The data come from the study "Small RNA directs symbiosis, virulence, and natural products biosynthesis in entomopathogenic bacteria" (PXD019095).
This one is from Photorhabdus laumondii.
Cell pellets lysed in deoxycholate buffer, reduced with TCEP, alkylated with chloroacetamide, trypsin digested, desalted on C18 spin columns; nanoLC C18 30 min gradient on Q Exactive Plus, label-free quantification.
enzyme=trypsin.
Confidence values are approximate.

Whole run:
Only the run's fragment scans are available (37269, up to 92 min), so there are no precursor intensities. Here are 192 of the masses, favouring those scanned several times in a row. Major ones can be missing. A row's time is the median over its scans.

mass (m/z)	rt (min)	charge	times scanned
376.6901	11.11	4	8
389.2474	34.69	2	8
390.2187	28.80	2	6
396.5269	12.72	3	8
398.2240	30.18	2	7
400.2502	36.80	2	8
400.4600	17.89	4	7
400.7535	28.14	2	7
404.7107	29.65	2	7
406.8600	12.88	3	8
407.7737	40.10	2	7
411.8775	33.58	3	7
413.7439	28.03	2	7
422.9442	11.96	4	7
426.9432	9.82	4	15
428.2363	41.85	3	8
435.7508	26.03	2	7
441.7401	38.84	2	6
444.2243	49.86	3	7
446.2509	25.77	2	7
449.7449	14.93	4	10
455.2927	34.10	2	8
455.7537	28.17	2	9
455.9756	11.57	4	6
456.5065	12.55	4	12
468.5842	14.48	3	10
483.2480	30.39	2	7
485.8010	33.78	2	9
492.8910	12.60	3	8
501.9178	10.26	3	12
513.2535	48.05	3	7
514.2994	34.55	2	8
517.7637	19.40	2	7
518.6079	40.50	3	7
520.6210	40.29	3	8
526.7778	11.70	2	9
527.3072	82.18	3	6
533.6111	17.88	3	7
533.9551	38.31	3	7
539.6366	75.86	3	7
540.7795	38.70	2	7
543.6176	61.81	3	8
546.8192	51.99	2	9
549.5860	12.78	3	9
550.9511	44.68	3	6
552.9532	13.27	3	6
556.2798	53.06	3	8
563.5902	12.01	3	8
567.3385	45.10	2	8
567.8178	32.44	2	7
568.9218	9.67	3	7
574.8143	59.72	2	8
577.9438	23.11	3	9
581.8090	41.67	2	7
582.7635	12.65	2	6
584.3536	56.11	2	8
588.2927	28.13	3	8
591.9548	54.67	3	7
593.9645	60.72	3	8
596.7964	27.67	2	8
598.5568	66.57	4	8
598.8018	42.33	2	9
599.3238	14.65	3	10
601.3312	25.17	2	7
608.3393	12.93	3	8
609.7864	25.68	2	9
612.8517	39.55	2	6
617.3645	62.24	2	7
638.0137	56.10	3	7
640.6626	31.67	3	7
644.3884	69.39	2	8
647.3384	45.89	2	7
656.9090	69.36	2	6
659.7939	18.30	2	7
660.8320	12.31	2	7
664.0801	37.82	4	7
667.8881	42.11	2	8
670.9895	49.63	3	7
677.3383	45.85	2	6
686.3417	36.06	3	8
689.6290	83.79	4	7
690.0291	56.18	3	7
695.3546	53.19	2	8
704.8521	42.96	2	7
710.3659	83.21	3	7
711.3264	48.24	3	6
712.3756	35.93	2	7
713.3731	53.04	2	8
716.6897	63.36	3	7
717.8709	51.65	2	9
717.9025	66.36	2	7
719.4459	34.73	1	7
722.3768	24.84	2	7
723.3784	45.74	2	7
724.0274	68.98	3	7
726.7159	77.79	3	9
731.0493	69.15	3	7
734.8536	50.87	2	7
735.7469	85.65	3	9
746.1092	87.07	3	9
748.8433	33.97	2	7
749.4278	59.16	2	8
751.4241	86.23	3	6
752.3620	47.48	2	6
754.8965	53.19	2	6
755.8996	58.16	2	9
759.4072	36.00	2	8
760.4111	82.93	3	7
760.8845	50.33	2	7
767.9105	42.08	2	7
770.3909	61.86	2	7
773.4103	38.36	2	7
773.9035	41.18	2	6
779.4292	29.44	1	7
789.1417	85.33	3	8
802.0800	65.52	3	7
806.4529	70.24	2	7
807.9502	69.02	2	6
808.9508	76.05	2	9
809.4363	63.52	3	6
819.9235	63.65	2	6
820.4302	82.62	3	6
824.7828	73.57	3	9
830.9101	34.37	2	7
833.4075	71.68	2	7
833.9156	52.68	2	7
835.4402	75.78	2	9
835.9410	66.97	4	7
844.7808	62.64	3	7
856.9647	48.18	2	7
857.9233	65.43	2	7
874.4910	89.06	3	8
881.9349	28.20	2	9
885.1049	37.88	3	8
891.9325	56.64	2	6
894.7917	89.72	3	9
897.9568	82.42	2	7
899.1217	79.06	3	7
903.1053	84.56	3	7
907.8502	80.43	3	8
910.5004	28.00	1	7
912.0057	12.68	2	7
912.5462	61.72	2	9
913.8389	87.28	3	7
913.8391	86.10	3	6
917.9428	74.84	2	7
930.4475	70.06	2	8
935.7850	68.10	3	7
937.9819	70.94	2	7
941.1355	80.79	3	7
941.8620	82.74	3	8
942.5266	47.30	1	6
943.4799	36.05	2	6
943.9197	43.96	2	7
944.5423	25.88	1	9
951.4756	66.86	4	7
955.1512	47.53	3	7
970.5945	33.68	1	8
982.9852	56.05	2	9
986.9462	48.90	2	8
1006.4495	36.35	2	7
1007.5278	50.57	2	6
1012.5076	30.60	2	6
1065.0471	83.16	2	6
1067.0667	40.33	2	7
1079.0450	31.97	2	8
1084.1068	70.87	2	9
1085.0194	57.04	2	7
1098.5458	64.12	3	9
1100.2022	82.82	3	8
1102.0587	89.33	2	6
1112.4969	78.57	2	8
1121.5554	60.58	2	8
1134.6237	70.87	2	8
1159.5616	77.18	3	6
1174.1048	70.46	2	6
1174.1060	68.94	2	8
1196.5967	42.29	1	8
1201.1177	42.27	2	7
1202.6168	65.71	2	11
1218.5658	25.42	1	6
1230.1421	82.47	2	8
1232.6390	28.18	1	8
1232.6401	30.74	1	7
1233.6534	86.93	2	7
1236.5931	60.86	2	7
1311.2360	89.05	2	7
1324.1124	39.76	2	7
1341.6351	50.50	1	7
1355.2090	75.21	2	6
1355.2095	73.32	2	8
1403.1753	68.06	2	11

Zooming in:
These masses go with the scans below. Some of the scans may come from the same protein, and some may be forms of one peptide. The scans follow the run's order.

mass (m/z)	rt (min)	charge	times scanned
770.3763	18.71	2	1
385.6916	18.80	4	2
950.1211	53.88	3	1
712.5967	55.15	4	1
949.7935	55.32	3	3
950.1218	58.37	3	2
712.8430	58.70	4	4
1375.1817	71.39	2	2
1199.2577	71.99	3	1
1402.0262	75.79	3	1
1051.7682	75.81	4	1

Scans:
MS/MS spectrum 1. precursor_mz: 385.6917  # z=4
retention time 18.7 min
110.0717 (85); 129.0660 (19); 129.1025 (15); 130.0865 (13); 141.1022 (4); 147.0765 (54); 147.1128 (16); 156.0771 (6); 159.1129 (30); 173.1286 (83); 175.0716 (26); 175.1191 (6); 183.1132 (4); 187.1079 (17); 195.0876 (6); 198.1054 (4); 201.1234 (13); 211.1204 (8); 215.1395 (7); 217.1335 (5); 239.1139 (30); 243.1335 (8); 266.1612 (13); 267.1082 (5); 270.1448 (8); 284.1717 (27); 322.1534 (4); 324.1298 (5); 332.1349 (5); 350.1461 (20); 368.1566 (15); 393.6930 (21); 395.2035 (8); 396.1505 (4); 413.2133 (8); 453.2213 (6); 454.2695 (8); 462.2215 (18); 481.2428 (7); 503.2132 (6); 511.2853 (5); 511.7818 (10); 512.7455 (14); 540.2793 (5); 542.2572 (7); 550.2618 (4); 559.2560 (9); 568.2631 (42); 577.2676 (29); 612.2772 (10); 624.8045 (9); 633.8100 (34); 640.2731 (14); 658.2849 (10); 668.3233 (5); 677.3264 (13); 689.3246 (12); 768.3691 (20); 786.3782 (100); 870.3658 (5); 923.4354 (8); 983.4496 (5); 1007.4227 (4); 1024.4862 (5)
Marked peaks:
immonium H: 110.0717
y(1)-H2O+: 129.1025
y(1)-NH3+: 130.0865
int SS-CO: 147.0765
y(1)+: 147.1128
a(2)+: 159.1129
int SL-CO: 173.1286
int SS: 175.0716
int SL-H2O: 183.1132
b(2)+: 187.1079
y(3)-H2O++: 198.1054
int SL: 201.1234
int TH-CO: 211.1204
int LE-CO: 215.1395
int TH: 239.1139
int LE: 243.1335
y(2)-H2O+: 266.1612
int EH: 267.1082
y(2)+: 284.1717
int ETH-H2O: 350.1461
int ETH: 368.1566
y(6)++: 393.6930
y(3)-H2O+: 395.2035
int EEH: 396.1505
y(3)+: 413.2133
y(7)-H2O++: 453.2213
y(7)++: 462.2215
int LETH: 481.2428
int PFEE: 503.2132
y(8)++: 512.7455
y(4)+: 542.2572
y(9)-H2O++: 568.2631
y(9)++: 577.2676
y(10)-H2O++: 624.8045
y(10)++: 633.8100
int PFEEH: 640.2731
y(11)-H2O++: 668.3233
y(11)++: 677.3264
y(5)+: 689.3246
y(6)-H2O+: 768.3691
y(6)+: 786.3782
y(7)+: 923.4354
y(8)+: 1024.4862
Sequence: VSSLETHPFEEHK, firm

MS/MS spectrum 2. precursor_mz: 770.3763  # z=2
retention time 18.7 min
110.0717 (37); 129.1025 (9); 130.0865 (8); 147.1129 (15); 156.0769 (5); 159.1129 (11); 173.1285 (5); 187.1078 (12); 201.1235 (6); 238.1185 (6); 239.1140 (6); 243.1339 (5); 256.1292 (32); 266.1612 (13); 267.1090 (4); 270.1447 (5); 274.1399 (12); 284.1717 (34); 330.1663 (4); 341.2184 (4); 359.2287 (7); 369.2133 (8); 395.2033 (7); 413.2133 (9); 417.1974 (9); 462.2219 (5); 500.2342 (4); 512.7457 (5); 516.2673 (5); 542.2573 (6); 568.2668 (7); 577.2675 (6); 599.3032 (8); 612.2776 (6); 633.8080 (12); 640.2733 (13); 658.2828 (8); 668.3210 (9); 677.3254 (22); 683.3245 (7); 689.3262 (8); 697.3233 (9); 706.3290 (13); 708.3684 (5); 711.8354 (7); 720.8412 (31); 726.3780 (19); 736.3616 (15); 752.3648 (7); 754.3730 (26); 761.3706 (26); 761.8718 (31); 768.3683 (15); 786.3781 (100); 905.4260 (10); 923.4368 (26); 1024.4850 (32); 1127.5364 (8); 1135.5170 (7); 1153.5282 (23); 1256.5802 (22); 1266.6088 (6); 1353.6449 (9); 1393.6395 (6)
The same neutral mass as scan 1, in a different charge state and at about the same time. The peaks in common include scan 1's y(6)+, y(7)+, y(7)++, y(8)+, y(8)++, y(9)++, y(10)++ and y(11)++.
Marked peaks:
immonium H: 110.0717
y(1)-H2O+: 129.1025
y(1)-NH3+: 130.0865
y(1)+: 147.1129
a(2)+: 159.1129
int SL-CO: 173.1285
b(2)+: 187.1078
int SL: 201.1235
int TH: 239.1140
int LE: 243.1339
b(3)-H2O+: 256.1292
y(2)-H2O+: 266.1612
int EH: 267.1090
b(3)+: 274.1399
y(2)+: 284.1717
int SLE: 330.1663
b(4)-H2O+: 369.2133
y(3)-H2O+: 395.2033
y(3)+: 413.2133
int SSLE: 417.1974
y(7)++: 462.2219
y(8)++: 512.7457
b(5)+: 516.2673
y(4)+: 542.2573
y(9)-H2O++: 568.2668
y(9)++: 577.2675
b(6)-H2O+: 599.3032
y(10)++: 633.8080
int PFEEH: 640.2733
y(11)-H2O++: 668.3210
y(11)++: 677.3254
y(5)+: 689.3262
b(12)++: 697.3233
y(12)-H2O++: 711.8354
y(12)++: 720.8412
a(7)+: 726.3780
b(7)-H2O+: 736.3616
b(7)+: 754.3730
precursor-H2O++: 761.3706
precursor-H2O++ 13C: 761.8718
y(6)-H2O+: 768.3683
y(6)+: 786.3781
y(7)-H2O+: 905.4260
y(7)+: 923.4368
y(8)+: 1024.4850
b(10)+: 1127.5364
y(9)-H2O+: 1135.5170
y(9)+: 1153.5282
b(11)+: 1256.5802
y(10)+: 1266.6088
y(11)+: 1353.6449
b(12)+: 1393.6395
Sequence: VSSLETHPFEEHK, firm

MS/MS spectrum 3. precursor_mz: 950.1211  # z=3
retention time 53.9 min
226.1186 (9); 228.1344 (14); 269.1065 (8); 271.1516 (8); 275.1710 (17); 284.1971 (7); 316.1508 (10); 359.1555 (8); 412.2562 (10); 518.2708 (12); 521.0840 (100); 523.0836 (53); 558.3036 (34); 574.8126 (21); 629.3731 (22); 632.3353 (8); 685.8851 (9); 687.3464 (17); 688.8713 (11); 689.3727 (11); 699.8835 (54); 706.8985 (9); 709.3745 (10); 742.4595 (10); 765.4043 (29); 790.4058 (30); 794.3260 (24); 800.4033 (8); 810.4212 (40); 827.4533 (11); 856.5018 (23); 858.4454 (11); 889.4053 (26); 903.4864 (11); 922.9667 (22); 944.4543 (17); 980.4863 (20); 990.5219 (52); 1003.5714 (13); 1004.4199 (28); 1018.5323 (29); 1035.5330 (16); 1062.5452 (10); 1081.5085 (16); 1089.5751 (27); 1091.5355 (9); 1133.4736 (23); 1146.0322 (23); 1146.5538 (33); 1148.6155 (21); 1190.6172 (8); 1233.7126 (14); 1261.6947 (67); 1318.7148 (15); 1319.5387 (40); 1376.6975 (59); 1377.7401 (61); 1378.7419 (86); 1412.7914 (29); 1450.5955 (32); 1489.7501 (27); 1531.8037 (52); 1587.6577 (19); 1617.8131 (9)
Marked peaks:
int PQ: 226.1186
int NI: 228.1344
int HM: 269.1065
b(2)+: 271.1516
y(3)+: 275.1710
b(9)++: 518.2708
y(5)+: 558.3036
b(10)++: 574.8126
y(6)+: 687.3464
b(12)++: 699.8835
b(6)+: 709.3745
b(13)++: 765.4043
y(13)++: 794.3260
b(7)+: 810.4212
b(14)++: 858.4454
y(8)+: 889.4053
b(15)++: 922.9667
precursor-NH3+++: 944.4543
b(16)++: 980.4863
b(9)+: 1035.5330
b(18)++: 1081.5085
y(10)+: 1133.4736
b(19)++: 1146.0322
b(10)+: 1148.6155
a(11)+: 1233.7126
b(11)+: 1261.6947
y(12)+: 1450.5955
y(13)+: 1587.6577
Sequence: NRPNNITPQLIHMWEN[Deamidated]SDEPWGAK, firm

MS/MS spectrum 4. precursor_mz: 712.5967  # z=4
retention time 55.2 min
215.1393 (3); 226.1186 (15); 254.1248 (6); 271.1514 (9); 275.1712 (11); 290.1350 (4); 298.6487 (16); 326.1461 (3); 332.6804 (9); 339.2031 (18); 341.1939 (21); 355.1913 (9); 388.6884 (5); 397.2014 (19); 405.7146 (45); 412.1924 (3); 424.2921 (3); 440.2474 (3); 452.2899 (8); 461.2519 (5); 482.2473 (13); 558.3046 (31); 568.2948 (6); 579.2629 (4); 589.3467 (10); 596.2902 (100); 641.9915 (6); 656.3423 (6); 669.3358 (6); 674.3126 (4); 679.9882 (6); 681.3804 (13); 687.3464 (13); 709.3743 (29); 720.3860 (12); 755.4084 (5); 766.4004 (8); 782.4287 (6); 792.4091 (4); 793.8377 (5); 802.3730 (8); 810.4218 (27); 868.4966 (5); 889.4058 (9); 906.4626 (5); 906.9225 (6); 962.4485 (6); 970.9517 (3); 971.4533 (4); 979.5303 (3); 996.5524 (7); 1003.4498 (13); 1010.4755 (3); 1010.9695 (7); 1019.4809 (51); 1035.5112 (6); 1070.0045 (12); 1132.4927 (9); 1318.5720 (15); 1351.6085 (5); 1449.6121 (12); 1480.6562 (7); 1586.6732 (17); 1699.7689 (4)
Against scan 3, the neutral mass is about 0.98 Da lighter. Recurring here: that scan's b(2)+, b(6)+, b(7)+, y(3)+, y(5)+, y(6)+ and y(8)+. Moved by the same mass, divided by the ion's charge: that scan's y(10)+ to 1132.4927, y(12)+ to 1449.6121, y(13)+ to 1586.6732, y(13)++ to 793.8377.
Marked peaks:
int IT: 215.1393
int PQ: 226.1186
b(2)-NH3+: 254.1248
b(2)+: 271.1514
y(3)+: 275.1712
b(5)-NH3++: 290.1350
b(5)++: 298.6487
int PNN: 326.1461
int PQL: 339.2031
b(6)++: 355.1913
b(7)-NH3++: 397.2014
b(7)++: 405.7146
int PWGA: 412.1924
int ITPQ: 440.2474
int PQLI: 452.2899
y(4)+: 461.2519
b(4)+: 482.2473
y(5)+: 558.3046
a(5)+: 568.2948
b(5)-NH3+: 579.2629
int PQLIH: 589.3467
b(5)+: 596.2902
y(6)-H2O+: 669.3358
y(17)+++: 679.9882
a(6)+: 681.3804
y(6)+: 687.3464
b(6)+: 709.3743
int PQLIHM: 720.3860
a(7)+: 782.4287
b(7)-H2O+: 792.4091
y(13)++: 793.8377
y(7)+: 802.3730
b(7)+: 810.4218
y(8)+: 889.4058
y(15)++: 906.9225
y(16)++: 970.9517
y(16)++ 13C: 971.4533
y(9)+: 1003.4498
y(17)-H2O++: 1010.4755
y(17)-NH3++: 1010.9695
y(17)++: 1019.4809
y(18)++: 1070.0045
y(10)+: 1132.4927
y(11)+: 1318.5720
y(12)+: 1449.6121
y(13)+: 1586.6732
y(14)+: 1699.7689
Sequence: NRPNNITPQLIHMWENSDEPWGAK, firm
Likely also present: AGDSVQLVGFGTFK [z=2] - y(6)+ 656.3423, y(7)+ 755.4084, y(8)+ 868.4966, y(9)+ 996.5524

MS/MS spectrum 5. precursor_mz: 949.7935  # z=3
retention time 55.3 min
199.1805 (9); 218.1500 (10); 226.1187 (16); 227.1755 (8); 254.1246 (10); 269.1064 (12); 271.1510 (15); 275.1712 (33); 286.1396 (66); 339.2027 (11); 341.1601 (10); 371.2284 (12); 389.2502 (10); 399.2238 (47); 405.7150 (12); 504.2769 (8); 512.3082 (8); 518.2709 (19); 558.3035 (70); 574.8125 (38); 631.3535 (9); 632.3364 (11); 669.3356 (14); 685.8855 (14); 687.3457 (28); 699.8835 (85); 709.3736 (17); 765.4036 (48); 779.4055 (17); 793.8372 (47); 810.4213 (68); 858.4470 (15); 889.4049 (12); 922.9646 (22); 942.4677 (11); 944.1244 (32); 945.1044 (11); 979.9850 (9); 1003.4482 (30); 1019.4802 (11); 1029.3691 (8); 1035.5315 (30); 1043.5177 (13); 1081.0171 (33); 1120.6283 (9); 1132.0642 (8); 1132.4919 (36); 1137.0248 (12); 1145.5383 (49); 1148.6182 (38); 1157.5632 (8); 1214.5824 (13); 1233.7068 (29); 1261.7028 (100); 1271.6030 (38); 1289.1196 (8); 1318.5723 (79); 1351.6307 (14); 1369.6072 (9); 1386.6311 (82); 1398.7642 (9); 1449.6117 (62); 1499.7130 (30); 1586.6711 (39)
The same neutral mass as scan 4, in a different charge state and at about the same time. Recurring here: scan 4's y(8)+, y(9)+, y(10)+, y(11)+, y(12)+, y(13)+, y(13)++ and y(17)++.
Marked peaks:
int LI-CO: 199.1805
y(2)+: 218.1500
int PQ: 226.1187
int LI: 227.1755
b(2)-NH3+: 254.1246
int HM: 269.1064
b(2)+: 271.1510
y(3)+: 275.1712
int PQL: 339.2027
int PWG: 341.1601
b(7)++: 405.7150
b(9)++: 518.2709
y(5)+: 558.3035
b(10)++: 574.8125
b(11)++: 631.3535
y(6)-H2O+: 669.3356
y(6)+: 687.3457
b(12)++: 699.8835
b(6)+: 709.3736
b(13)++: 765.4036
y(13)++: 793.8372
b(7)+: 810.4213
b(14)++: 858.4470
y(8)+: 889.4049
b(15)++: 922.9646
precursor-NH3+++: 944.1244
b(16)++: 979.9850
y(9)+: 1003.4482
y(17)++: 1019.4802
b(9)+: 1035.5315
b(18)++: 1081.0171
a(10)+: 1120.6283
y(10)+: 1132.4919
b(19)-NH3++: 1137.0248
b(19)++: 1145.5383
b(10)+: 1148.6182
a(11)+: 1233.7068
b(11)+: 1261.7028
y(22)++: 1289.1196
y(11)+: 1318.5723
b(12)+: 1398.7642
y(12)+: 1449.6117
y(13)+: 1586.6711
Sequence: NRPNNITPQLIHMWENSDEPWGAK, firm

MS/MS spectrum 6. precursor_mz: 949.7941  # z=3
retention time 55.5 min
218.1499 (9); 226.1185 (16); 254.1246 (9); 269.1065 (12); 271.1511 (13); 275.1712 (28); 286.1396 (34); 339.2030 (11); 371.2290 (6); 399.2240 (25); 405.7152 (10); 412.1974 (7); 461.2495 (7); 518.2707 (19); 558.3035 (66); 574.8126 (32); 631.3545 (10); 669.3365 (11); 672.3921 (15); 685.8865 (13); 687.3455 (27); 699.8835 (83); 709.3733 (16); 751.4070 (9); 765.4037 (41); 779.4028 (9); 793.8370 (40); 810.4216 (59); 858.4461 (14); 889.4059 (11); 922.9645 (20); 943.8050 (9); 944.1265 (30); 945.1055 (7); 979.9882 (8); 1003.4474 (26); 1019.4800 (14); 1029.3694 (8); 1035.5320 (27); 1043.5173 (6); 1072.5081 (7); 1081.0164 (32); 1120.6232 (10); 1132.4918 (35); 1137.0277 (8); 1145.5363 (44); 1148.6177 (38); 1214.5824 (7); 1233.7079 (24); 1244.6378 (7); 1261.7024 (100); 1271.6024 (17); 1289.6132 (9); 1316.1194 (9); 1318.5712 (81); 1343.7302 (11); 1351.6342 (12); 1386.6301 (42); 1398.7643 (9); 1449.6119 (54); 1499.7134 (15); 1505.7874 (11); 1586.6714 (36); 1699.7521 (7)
Same precursor as scan 5 and at about the same time. Recurring here: that scan's y(8)+, y(9)+, y(10)+, y(11)+, y(12)+, y(13)+, y(13)++ and y(17)++.
Marked peaks:
y(2)+: 218.1499
int PQ: 226.1185
b(2)-NH3+: 254.1246
int HM: 269.1065
b(2)+: 271.1511
y(3)+: 275.1712
int PQL: 339.2030
b(7)++: 405.7152
int PWGA: 412.1974
y(4)+: 461.2495
b(9)++: 518.2707
y(5)+: 558.3035
b(10)++: 574.8126
b(11)++: 631.3545
y(6)-H2O+: 669.3365
y(6)+: 687.3455
b(12)++: 699.8835
b(6)+: 709.3733
b(13)++: 765.4037
y(13)++: 793.8370
b(7)+: 810.4216
b(14)++: 858.4461
y(8)+: 889.4059
b(15)++: 922.9645
b(16)++: 979.9882
y(9)+: 1003.4474
y(17)++: 1019.4800
b(9)+: 1035.5320
b(18)-NH3++: 1072.5081
b(18)++: 1081.0164
a(10)+: 1120.6232
y(10)+: 1132.4918
b(19)-NH3++: 1137.0277
b(19)++: 1145.5363
b(10)+: 1148.6177
a(11)+: 1233.7079
b(11)+: 1261.7024
y(11)+: 1318.5712
b(12)+: 1398.7643
y(12)+: 1449.6119
y(13)+: 1586.6714
y(14)+: 1699.7521
Sequence: NRPNNITPQLIHMWENSDEPWGAK, firm

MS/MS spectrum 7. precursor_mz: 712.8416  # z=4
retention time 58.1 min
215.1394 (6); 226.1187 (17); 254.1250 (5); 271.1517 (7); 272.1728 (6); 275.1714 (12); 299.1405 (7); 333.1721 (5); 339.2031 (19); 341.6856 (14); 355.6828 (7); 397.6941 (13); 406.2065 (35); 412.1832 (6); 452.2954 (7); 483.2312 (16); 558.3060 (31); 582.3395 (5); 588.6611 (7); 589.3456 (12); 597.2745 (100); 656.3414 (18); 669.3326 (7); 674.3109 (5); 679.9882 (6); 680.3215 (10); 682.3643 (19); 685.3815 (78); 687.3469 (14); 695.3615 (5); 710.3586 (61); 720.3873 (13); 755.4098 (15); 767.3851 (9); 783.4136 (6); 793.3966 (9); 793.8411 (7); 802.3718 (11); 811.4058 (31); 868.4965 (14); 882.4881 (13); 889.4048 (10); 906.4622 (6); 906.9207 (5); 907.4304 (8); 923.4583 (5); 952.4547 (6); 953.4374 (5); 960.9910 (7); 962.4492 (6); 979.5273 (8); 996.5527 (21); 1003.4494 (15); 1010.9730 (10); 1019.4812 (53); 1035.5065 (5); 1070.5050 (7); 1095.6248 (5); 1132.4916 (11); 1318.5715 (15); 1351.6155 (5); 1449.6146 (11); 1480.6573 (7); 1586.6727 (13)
The same neutral mass as scan 3, at another charge, but 4 min later. A modification may sit on another residue here, which would move the fragments between the two sites. Recurring here: scan 3's b(2)+, y(3)+, y(5)+, y(6)+ and y(8)+.
Marked peaks:
int IT: 215.1394
int PQ: 226.1187
b(2)-NH3+: 254.1250
b(2)+: 271.1517
y(3)+: 275.1714
b(5)++: 299.1405
int PQL: 339.2031
b(6)++: 355.6828
b(7)-NH3++: 397.6941
b(7)++: 406.2065
b(4)+: 483.2312
y(5)+: 558.3060
int PQLIH: 589.3456
b(5)+: 597.2745
y(6)-H2O+: 669.3326
y(17)+++: 679.9882
y(17)+++ 13C: 680.3215
a(6)+: 682.3643
y(6)+: 687.3469
b(6)+: 710.3586
int PQLIHM: 720.3873
a(7)+: 783.4136
b(7)-H2O+: 793.3966
y(13)++: 793.8411
y(7)+: 802.3718
b(7)+: 811.4058
y(8)+: 889.4048
y(15)++: 906.9207
y(15)++ 13C: 907.4304
b(15)++: 923.4583
y(9)+: 1003.4494
y(17)-NH3++: 1010.9730
y(17)++: 1019.4812
y(10)+: 1132.4916
y(11)+: 1318.5715
b(23)++: 1351.6155
y(12)+: 1449.6146
y(13)+: 1586.6727
Sequence: NRPN[Deamidated]NITPQLIHMWENSDEPWGAK, fair; else NRPNN[Deamidated]ITPQLIHMWENSDEPWGAK, speculative
These differ only in where the modification sits.

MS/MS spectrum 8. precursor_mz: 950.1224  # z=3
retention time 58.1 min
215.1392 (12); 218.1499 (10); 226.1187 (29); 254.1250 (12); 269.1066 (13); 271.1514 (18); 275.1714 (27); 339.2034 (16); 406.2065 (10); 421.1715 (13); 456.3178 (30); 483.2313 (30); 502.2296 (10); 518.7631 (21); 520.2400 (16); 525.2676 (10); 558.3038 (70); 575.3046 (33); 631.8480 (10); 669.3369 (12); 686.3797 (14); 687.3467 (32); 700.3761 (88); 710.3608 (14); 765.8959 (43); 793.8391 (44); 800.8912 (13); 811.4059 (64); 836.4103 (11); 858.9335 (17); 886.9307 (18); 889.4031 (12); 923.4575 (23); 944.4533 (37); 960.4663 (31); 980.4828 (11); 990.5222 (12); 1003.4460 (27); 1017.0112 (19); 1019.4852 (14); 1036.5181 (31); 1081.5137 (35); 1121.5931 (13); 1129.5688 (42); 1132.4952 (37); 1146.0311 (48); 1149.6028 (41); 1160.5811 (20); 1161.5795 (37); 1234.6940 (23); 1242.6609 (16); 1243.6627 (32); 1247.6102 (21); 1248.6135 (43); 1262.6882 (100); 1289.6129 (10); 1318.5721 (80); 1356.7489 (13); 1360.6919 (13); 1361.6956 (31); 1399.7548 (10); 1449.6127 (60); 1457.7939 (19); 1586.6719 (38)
Same precursor as scan 3, but 4 min later. A modification may sit on another residue here, which would move the fragments between the two sites. Shared peaks include scan 3's b(2)+, b(16)++, b(18)++, b(19)++, y(3)+, y(5)+, y(6)+ and y(8)+.
Marked peaks:
int IT: 215.1392
y(2)+: 218.1499
int PQ: 226.1187
b(2)-NH3+: 254.1250
int HM: 269.1066
b(2)+: 271.1514
y(3)+: 275.1714
int PQL: 339.2034
b(7)++: 406.2065
b(4)+: 483.2313
y(9)++: 502.2296
b(9)++: 518.7631
y(5)+: 558.3038
b(10)++: 575.3046
b(11)++: 631.8480
y(6)-H2O+: 669.3369
y(6)+: 687.3467
b(12)++: 700.3761
b(6)+: 710.3608
b(13)++: 765.8959
y(13)++: 793.8391
b(7)+: 811.4059
b(14)++: 858.9335
y(8)+: 889.4031
b(15)++: 923.4575
precursor-NH3+++: 944.4533
b(16)++: 980.4828
y(9)+: 1003.4460
y(17)++: 1019.4852
b(9)+: 1036.5181
b(18)++: 1081.5137
a(10)+: 1121.5931
y(10)+: 1132.4952
b(19)++: 1146.0311
b(10)+: 1149.6028
a(11)+: 1234.6940
b(11)+: 1262.6882
y(22)++: 1289.6129
y(11)+: 1318.5721
b(12)+: 1399.7548
y(12)+: 1449.6127
y(13)+: 1586.6719
Sequence: NRPN[Deamidated]NITPQLIHMWENSDEPWGAK, good; else NRPNN[Deamidated]ITPQLIHMWENSDEPWGAK, speculative
These differ only in where the modification sits.

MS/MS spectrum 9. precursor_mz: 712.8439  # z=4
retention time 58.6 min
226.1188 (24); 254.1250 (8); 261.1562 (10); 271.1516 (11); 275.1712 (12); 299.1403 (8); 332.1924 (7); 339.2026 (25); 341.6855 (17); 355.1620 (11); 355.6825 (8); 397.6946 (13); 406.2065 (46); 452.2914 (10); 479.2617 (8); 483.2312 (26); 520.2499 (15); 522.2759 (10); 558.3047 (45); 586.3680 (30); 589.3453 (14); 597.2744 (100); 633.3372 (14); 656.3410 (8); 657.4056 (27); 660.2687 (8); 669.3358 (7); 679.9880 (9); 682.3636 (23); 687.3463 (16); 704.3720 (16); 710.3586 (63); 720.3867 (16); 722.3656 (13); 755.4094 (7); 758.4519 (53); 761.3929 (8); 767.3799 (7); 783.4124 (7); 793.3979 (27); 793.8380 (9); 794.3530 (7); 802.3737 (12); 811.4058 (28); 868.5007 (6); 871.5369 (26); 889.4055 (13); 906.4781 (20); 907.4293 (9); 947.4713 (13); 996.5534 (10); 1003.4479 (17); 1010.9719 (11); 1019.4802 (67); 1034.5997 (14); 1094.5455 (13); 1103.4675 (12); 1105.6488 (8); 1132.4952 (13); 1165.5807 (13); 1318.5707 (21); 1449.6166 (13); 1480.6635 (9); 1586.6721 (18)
The same neutral mass as scan 8, in a different charge state and at about the same time. Recurring here: scan 8's y(8)+, y(9)+, y(10)+, y(11)+, y(12)+, y(13)+, y(13)++ and y(17)++.
Marked peaks:
int PQ: 226.1188
b(2)-NH3+: 254.1250
b(2)+: 271.1516
y(3)+: 275.1712
b(5)++: 299.1403
int PQL: 339.2026
b(6)++: 355.6825
b(7)-NH3++: 397.6946
b(7)++: 406.2065
int PQLI: 452.2914
b(4)+: 483.2312
y(5)+: 558.3047
int PQLIH: 589.3453
b(5)+: 597.2744
y(6)-H2O+: 669.3358
y(17)+++: 679.9880
a(6)+: 682.3636
y(6)+: 687.3463
b(6)+: 710.3586
int PQLIHM: 720.3867
a(7)+: 783.4124
b(7)-H2O+: 793.3979
y(13)++: 793.8380
y(13)++ 13C: 794.3530
y(7)+: 802.3737
b(7)+: 811.4058
y(8)+: 889.4055
y(9)+: 1003.4479
y(17)-NH3++: 1010.9719
y(17)++: 1019.4802
y(10)+: 1132.4952
y(11)+: 1318.5707
y(12)+: 1449.6166
y(13)+: 1586.6721
Sequence: NRPN[Deamidated]NITPQLIHMWENSDEPWGAK, fair; else NRPNN[Deamidated]ITPQLIHMWENSDEPWGAK, speculative
These differ only in where the modification sits.

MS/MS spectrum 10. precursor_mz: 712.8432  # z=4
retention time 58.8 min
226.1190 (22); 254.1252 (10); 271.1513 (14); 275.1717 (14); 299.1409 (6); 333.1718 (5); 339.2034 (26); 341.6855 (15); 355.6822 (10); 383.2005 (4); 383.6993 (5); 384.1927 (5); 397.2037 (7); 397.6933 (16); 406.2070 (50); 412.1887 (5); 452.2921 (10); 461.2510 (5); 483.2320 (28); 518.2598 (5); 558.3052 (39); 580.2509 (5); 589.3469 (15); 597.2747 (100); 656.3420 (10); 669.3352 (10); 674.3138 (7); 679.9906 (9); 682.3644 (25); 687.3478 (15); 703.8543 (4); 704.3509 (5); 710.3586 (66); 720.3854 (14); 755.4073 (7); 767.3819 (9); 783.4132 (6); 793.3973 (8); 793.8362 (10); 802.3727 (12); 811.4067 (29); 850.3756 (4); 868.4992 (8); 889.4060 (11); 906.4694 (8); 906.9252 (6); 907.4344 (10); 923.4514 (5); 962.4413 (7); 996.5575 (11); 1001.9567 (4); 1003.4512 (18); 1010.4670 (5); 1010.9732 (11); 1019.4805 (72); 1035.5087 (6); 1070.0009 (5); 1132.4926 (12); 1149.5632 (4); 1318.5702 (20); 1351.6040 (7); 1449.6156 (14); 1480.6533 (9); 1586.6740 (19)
Same neutral mass as scan 8, in a different charge state. Recurring here: scan 8's y(8)+, y(9)+, y(10)+, y(11)+, y(12)+, y(13)+, y(13)++ and y(17)++.
Marked peaks:
int PQ: 226.1190
b(2)-NH3+: 254.1252
b(2)+: 271.1513
y(3)+: 275.1717
b(5)++: 299.1409
int PQL: 339.2034
b(6)++: 355.6822
b(7)-H2O++: 397.2037
b(7)-NH3++: 397.6933
b(7)++: 406.2070
int PQLI: 452.2921
y(4)+: 461.2510
b(4)+: 483.2320
y(5)+: 558.3052
b(5)-NH3+: 580.2509
int PQLIH: 589.3469
b(5)+: 597.2747
y(6)-H2O+: 669.3352
y(17)+++: 679.9906
a(6)+: 682.3644
y(6)+: 687.3478
b(6)+: 710.3586
int PQLIHM: 720.3854
a(7)+: 783.4132
b(7)-H2O+: 793.3973
y(13)++: 793.8362
y(7)+: 802.3727
b(7)+: 811.4067
y(14)++: 850.3756
y(8)+: 889.4060
y(15)++: 906.9252
y(15)++ 13C: 907.4344
b(15)++: 923.4514
y(16)-NH3++: 962.4413
y(9)+: 1003.4512
y(17)-H2O++: 1010.4670
y(17)-NH3++: 1010.9732
y(17)++: 1019.4805
y(18)++: 1070.0009
y(10)+: 1132.4926
y(11)+: 1318.5702
y(12)+: 1449.6156
y(13)+: 1586.6740
Sequence: NRPN[Deamidated]NITPQLIHMWENSDEPWGAK, fair; else NRPNN[Deamidated]ITPQLIHMWENSDEPWGAK, speculative
These differ only in where the modification sits.

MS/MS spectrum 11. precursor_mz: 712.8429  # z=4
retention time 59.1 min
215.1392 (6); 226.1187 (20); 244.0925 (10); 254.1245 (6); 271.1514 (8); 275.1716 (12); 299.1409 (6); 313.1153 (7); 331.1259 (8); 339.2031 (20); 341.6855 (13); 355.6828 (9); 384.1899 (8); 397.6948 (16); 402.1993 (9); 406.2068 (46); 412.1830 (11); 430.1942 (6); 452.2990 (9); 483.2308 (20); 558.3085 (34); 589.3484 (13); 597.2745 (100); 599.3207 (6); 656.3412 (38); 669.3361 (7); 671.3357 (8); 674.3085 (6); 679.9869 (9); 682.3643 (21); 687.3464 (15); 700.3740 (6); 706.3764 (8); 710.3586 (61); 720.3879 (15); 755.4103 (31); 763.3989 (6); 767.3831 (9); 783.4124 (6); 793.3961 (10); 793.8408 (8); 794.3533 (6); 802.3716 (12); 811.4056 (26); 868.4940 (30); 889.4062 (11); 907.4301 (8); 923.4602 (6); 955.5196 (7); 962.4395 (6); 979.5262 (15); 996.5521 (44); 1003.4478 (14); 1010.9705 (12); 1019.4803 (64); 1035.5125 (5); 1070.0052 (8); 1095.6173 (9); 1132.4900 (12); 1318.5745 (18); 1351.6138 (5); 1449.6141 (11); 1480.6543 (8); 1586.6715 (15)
The same neutral mass as scan 3, at another charge, but 5 min later. A modification may sit on another residue here, which would move the fragments between the two sites. Recurring here: scan 3's b(2)+, y(3)+, y(5)+, y(6)+ and y(8)+.
Marked peaks:
int IT: 215.1392
int PQ: 226.1187
int EN: 244.0925
b(2)-NH3+: 254.1245
b(2)+: 271.1514
y(3)+: 275.1716
b(5)++: 299.1409
int ENS-H2O: 313.1153
int ENS: 331.1259
int PQL: 339.2031
b(6)++: 355.6828
b(7)-NH3++: 397.6948
b(7)++: 406.2068
b(4)+: 483.2308
y(5)+: 558.3085
int PQLIH: 589.3484
b(5)+: 597.2745
y(6)-H2O+: 669.3361
y(17)+++: 679.9869
a(6)+: 682.3643
y(6)+: 687.3464
b(12)++: 700.3740
b(6)+: 710.3586
int PQLIHM: 720.3879
a(7)+: 783.4124
b(7)-H2O+: 793.3961
y(13)++: 793.8408
y(13)++ 13C: 794.3533
y(7)+: 802.3716
b(7)+: 811.4056
y(8)+: 889.4062
b(15)++: 923.4602
y(16)-NH3++: 962.4395
y(9)+: 1003.4478
y(17)-NH3++: 1010.9705
y(17)++: 1019.4803
y(18)++: 1070.0052
y(10)+: 1132.4900
y(11)+: 1318.5745
b(23)++: 1351.6138
y(12)+: 1449.6141
y(13)+: 1586.6715
Sequence: NRPN[Deamidated]NITPQLIHMWENSDEPWGAK, fair; else NRPNN[Deamidated]ITPQLIHMWENSDEPWGAK, speculative
These differ only in where the modification sits.

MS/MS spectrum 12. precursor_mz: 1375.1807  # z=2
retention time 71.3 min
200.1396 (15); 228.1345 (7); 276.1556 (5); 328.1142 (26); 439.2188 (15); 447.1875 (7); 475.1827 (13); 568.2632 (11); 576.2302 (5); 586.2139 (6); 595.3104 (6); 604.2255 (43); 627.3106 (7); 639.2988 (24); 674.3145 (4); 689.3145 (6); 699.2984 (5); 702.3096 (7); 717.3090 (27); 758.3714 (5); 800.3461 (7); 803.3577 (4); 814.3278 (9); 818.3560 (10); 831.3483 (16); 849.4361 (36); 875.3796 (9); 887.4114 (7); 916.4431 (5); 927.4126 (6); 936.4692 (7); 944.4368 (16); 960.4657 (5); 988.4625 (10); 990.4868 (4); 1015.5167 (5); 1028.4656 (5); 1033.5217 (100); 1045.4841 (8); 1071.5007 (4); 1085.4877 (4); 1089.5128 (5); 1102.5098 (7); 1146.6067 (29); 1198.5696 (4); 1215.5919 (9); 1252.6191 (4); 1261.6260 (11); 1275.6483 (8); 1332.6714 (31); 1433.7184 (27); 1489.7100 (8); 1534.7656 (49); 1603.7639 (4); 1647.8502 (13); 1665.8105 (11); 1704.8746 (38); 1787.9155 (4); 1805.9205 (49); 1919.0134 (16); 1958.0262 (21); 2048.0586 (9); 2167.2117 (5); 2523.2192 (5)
Marked peaks:
a(2)+: 200.1396
b(2)+: 228.1345
y(2)+: 276.1556
int PDD: 328.1142
y(3)+: 439.2188
int PDDF: 475.1827
y(4)+: 568.2632
int PSPIAE: 595.3104
int PDDFE: 604.2255
y(5)+: 639.2988
a(6)+: 674.3145
b(6)+: 702.3096
int PDDFEI: 717.3090
a(7)+: 803.3577
b(7)-NH3+: 814.3278
b(7)+: 831.3483
y(7)+: 849.4361
a(8)+: 916.4431
b(8)-NH3+: 927.4126
y(8)+: 936.4692
b(8)+: 944.4368
y(9)-H2O+: 1015.5167
b(9)-NH3+: 1028.4656
y(9)+: 1033.5217
b(9)+: 1045.4841
b(10)-NH3+: 1085.4877
b(10)+: 1102.5098
y(10)+: 1146.6067
b(11)-NH3+: 1198.5696
b(11)+: 1215.5919
y(23)-H2O++: 1252.6191
y(23)++: 1261.6260
y(11)+: 1275.6483
y(12)+: 1332.6714
y(13)+: 1433.7184
y(14)+: 1534.7656
b(15)+: 1603.7639
y(15)+: 1647.8502
y(16)+: 1704.8746
y(17)-H2O+: 1787.9155
y(17)+: 1805.9205
y(18)+: 1919.0134
y(19)+: 2048.0586
Sequence: NLPDDFEITGLTTGELPSPIAEYEK, firm

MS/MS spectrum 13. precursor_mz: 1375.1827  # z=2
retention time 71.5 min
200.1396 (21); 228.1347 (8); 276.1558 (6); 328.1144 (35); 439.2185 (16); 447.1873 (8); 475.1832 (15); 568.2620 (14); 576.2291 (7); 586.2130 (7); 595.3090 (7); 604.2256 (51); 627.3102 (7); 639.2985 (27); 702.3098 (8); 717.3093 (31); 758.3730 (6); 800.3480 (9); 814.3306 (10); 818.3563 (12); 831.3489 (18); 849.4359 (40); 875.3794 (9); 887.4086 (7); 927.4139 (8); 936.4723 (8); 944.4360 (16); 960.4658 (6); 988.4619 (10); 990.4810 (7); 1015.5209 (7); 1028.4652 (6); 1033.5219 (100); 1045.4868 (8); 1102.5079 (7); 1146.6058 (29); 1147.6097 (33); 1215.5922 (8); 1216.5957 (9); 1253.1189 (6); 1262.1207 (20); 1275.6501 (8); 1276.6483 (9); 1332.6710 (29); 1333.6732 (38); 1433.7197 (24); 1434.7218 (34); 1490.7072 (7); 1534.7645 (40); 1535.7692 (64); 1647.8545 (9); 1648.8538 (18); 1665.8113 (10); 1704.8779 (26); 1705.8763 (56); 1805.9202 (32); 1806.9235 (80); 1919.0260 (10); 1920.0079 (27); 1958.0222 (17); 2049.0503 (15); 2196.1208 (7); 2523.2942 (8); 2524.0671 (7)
Same precursor as scan 12 and at about the same time. Recurring here: that scan's y(10)+, y(11)+, y(12)+, y(13)+, y(14)+, y(15)+, y(16)+ and y(17)+.
Marked peaks:
a(2)+: 200.1396
b(2)+: 228.1347
y(2)+: 276.1558
int PDD: 328.1144
y(3)+: 439.2185
int PDDF: 475.1832
y(4)+: 568.2620
int PSPIAE: 595.3090
int PDDFE: 604.2256
y(5)+: 639.2985
b(6)+: 702.3098
int PDDFEI: 717.3093
b(7)-NH3+: 814.3306
b(7)+: 831.3489
y(7)+: 849.4359
b(8)-NH3+: 927.4139
y(8)+: 936.4723
b(8)+: 944.4360
y(9)-H2O+: 1015.5209
b(9)-NH3+: 1028.4652
y(9)+: 1033.5219
b(9)+: 1045.4868
b(10)+: 1102.5079
y(10)+: 1146.6058
y(10)+ 13C: 1147.6097
b(11)+: 1215.5922
b(11)+ 13C: 1216.5957
y(11)+: 1275.6501
y(11)+ 13C: 1276.6483
y(12)+: 1332.6710
y(12)+ 13C: 1333.6732
y(13)+: 1433.7197
y(13)+ 13C: 1434.7218
y(14)+: 1534.7645
y(14)+ 13C: 1535.7692
y(15)+: 1647.8545
y(16)+: 1704.8779
y(17)+: 1805.9202
Sequence: NLPDDFEITGLTTGELPSPIAEYEK, firm

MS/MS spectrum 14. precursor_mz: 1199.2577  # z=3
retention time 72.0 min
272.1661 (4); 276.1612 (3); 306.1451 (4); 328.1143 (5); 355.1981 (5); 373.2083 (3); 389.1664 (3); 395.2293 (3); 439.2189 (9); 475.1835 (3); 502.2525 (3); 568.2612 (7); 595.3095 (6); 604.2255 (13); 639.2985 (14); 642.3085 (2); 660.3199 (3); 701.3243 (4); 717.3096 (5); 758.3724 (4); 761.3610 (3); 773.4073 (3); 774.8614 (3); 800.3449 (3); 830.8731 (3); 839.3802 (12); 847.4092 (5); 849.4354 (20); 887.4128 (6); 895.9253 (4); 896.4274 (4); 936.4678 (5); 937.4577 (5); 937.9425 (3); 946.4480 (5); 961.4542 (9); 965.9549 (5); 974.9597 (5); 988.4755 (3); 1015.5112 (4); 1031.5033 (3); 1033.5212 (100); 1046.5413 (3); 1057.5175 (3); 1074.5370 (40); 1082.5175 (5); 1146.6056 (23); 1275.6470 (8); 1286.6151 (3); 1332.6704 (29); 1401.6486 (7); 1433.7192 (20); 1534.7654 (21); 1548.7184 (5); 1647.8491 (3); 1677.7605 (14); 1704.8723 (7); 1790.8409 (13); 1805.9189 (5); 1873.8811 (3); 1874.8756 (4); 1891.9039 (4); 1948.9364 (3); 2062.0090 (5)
Relative to scan 13, this peptide measures about 846.40 Da heavier. The peaks in common include that scan's y(10)+, y(11)+, y(12)+, y(13)+, y(14)+, y(15)+, y(16)+ and y(17)+. Shifted by that mass: that scan's b(2)+ to 1074.5370 (b(9)+ here), b(6)+ to 1548.7184 (b(13)+ here), b(7)+ to 1677.7605 (b(14)+ here), b(8)+ to 1790.8409 (b(15)+ here), b(9)+ to 1891.9039 (b(16)+ here).
Marked peaks:
b(3)+: 306.1451
int PDD: 328.1143
int TGLT: 373.2083
int TTGE: 389.1664
int LPSP: 395.2293
y(3)+: 439.2189
int PDDF: 475.1835
y(4)+: 568.2612
int PSPIAE: 595.3095
int PDDFE: 604.2255
y(5)+: 639.2985
b(12)++: 701.3243
int PDDFEI: 717.3096
b(13)++: 774.8614
b(14)-NH3++: 830.8731
b(14)++: 839.3802
b(7)+: 847.4092
y(7)+: 849.4354
b(15)-NH3++: 887.4128
b(15)++: 895.9253
b(15)++ 13C: 896.4274
y(8)+: 936.4678
y(8)+ 13C: 937.4577
b(16)-NH3++: 937.9425
b(16)++: 946.4480
b(8)+: 961.4542
b(17)-H2O++: 965.9549
b(17)++: 974.9597
y(9)-H2O+: 1015.5112
b(18)++: 1031.5033
y(9)+: 1033.5212
a(9)+: 1046.5413
b(9)-NH3+: 1057.5175
b(9)+: 1074.5370
y(10)+: 1146.6056
y(11)+: 1275.6470
b(11)+: 1286.6151
y(12)+: 1332.6704
b(12)+: 1401.6486
y(13)+: 1433.7192
y(14)+: 1534.7654
b(13)+: 1548.7184
y(15)+: 1647.8491
b(14)+: 1677.7605
y(16)+: 1704.8723
b(15)+: 1790.8409
y(17)+: 1805.9189
b(16)-H2O+: 1873.8811
b(16)-NH3+: 1874.8756
b(16)+: 1891.9039
b(18)+: 2062.0090
Sequence: SAFYQLHNLPDDFEITGLTTGELPSPIAEYEK, firm

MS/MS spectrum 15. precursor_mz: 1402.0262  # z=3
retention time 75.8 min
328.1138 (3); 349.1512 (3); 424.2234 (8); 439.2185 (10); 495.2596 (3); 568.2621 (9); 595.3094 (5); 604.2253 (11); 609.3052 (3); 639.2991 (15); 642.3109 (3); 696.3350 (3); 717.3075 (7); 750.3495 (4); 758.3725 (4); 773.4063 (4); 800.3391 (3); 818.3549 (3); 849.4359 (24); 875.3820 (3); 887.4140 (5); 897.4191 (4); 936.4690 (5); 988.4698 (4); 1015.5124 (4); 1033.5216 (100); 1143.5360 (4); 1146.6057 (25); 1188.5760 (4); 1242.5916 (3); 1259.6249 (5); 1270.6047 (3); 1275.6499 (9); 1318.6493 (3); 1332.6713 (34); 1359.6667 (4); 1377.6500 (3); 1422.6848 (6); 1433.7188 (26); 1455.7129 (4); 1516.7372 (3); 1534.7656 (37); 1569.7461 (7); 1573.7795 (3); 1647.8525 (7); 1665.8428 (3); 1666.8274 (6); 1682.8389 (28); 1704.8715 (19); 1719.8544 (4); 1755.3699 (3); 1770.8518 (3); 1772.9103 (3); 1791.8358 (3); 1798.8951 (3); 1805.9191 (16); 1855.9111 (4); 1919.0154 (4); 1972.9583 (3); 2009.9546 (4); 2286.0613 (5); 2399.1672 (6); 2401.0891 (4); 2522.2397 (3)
Relative to scan 14, the neutral mass is about 608.31 Da heavier. Recurring here: scan 14's y(10)+, y(11)+, y(12)+, y(13)+, y(14)+, y(15)+, y(16)+ and y(17)+. Moved by the same mass: scan 14's b(7)+ to 1455.7129 (b(12)+ here), b(8)+ to 1569.7461 (b(13)+ here), b(9)+ to 1682.8389 (b(14)+ here), b(12)+ to 2009.9546 (b(17)+ here), b(14)+ to 2286.0613 (b(19)+ here).
Marked peaks:
int PDD: 328.1138
int YAN: 349.1512
b(3)+: 424.2234
y(3)+: 439.2185
b(4)+: 495.2596
y(4)+: 568.2621
int PSPIAE: 595.3094
int PDDFE: 604.2253
b(5)+: 609.3052
y(5)+: 639.2991
b(6)+: 696.3350
int PDDFEI: 717.3075
b(7)-NH3+: 750.3495
y(7)+: 849.4359
b(8)-NH3+: 897.4191
y(8)+: 936.4690
y(9)-H2O+: 1015.5124
y(9)+: 1033.5216
b(19)++: 1143.5360
y(10)+: 1146.6057
b(22)-NH3++: 1270.6047
y(11)+: 1275.6499
b(11)+: 1318.6493
y(12)+: 1332.6713
b(24)-NH3++: 1377.6500
y(13)+: 1433.7188
b(12)+: 1455.7129
y(14)+: 1534.7656
b(13)+: 1569.7461
y(15)+: 1647.8525
b(14)+: 1682.8389
y(16)+: 1704.8715
y(17)+: 1805.9191
y(18)+: 1919.0154
b(17)+: 2009.9546
b(19)+: 2286.0613
y(23)+: 2522.2397
Sequence: FIYANSAFYQLHNLPDDFEITGLTTGELPSPIAEYEK, firm

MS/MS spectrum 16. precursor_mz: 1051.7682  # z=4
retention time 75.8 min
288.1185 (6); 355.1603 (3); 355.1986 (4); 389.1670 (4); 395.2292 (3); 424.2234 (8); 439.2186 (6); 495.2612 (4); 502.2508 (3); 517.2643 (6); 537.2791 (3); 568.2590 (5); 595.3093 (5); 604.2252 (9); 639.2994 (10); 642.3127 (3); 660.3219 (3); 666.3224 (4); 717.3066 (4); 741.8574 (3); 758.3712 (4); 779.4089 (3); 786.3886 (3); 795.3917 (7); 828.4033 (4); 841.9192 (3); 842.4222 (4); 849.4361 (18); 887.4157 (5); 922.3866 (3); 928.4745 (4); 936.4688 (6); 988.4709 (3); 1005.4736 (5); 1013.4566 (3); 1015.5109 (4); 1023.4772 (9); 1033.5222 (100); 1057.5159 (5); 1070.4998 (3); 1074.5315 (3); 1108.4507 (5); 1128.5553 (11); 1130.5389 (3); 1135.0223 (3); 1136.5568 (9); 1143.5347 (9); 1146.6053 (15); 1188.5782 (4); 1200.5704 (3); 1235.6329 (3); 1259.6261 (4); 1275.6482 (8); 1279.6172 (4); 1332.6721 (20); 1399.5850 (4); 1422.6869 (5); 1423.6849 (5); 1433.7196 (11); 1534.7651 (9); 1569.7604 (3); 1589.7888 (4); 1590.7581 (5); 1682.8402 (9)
The same neutral mass as scan 15, at another charge and at about the same time. The peaks in common include that scan's y(7)+, y(8)+, y(9)+, y(10)+, y(11)+, y(12)+, y(13)+ and y(14)+.
Marked peaks:
int TGE: 288.1185
int TTGE: 389.1670
int LPSP: 395.2292
b(3)+: 424.2234
y(3)+: 439.2186
b(4)+: 495.2612
y(9)++: 517.2643
y(4)+: 568.2590
int PSPIAE: 595.3093
int PDDFE: 604.2252
y(5)+: 639.2994
int PDDFEI: 717.3066
b(14)++: 841.9192
b(14)++ 13C: 842.4222
y(7)+: 849.4361
y(8)+: 936.4688
b(17)++: 1005.4736
y(9)-H2O+: 1015.5109
y(9)+: 1033.5222
b(18)-NH3++: 1070.4998
b(19)-NH3++: 1135.0223
b(19)++: 1143.5347
y(10)+: 1146.6053
y(11)+: 1275.6482
y(12)+: 1332.6721
y(13)+: 1433.7196
y(14)+: 1534.7651
b(13)+: 1569.7604
b(14)+: 1682.8402
Sequence: FIYANSAFYQLHNLPDDFEITGLTTGELPSPIAEYEK, good

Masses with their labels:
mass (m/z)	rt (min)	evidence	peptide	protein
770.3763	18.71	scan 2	VSSLETHPFEEHK	PAS domain-containing protein (A0A6L9JJW5)
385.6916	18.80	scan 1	VSSLETHPFEEHK	PAS domain-containing protein (A0A6L9JJW5)
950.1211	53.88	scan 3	NRPNNITPQLIHMWEN[Deamidated]SDEPWGAK	PAS domain-containing protein (A0A6L9JJW5)
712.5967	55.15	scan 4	NRPNNITPQLIHMWENSDEPWGAK	PAS domain-containing protein (A0A6L9JJW5)
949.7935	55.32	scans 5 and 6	NRPNNITPQLIHMWENSDEPWGAK	PAS domain-containing protein (A0A6L9JJW5)
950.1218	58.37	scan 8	NRPN[Deamidated]NITPQLIHMWENSDEPWGAK (site uncertain)	PAS domain-containing protein (A0A6L9JJW5)
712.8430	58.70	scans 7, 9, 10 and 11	NRPN[Deamidated]NITPQLIHMWENSDEPWGAK (site uncertain)	PAS domain-containing protein (A0A6L9JJW5)
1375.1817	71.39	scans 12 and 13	NLPDDFEITGLTTGELPSPIAEYEK	PAS domain-containing protein (A0A6L9JJW5)
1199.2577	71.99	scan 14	SAFYQLHNLPDDFEITGLTTGELPSPIAEYEK	PAS domain-containing protein (A0A6L9JJW5)
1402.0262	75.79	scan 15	FIYANSAFYQLHNLPDDFEITGLTTGELPSPIAEYEK	PAS domain-containing protein (A0A6L9JJW5)
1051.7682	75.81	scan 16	FIYANSAFYQLHNLPDDFEITGLTTGELPSPIAEYEK	PAS domain-containing protein (A0A6L9JJW5)

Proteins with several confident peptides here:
- Scans 1, 2, 3, 4, 5, 6, 7, 8, 9, 10, 11, 12, 13, 14, 15 and 16: 5 peptides of PAS domain-containing protein (GPY51_04735, A0A6L9JJW5). These scans cover residues 6-29, 35-71 and 87-99 of its 230 residues.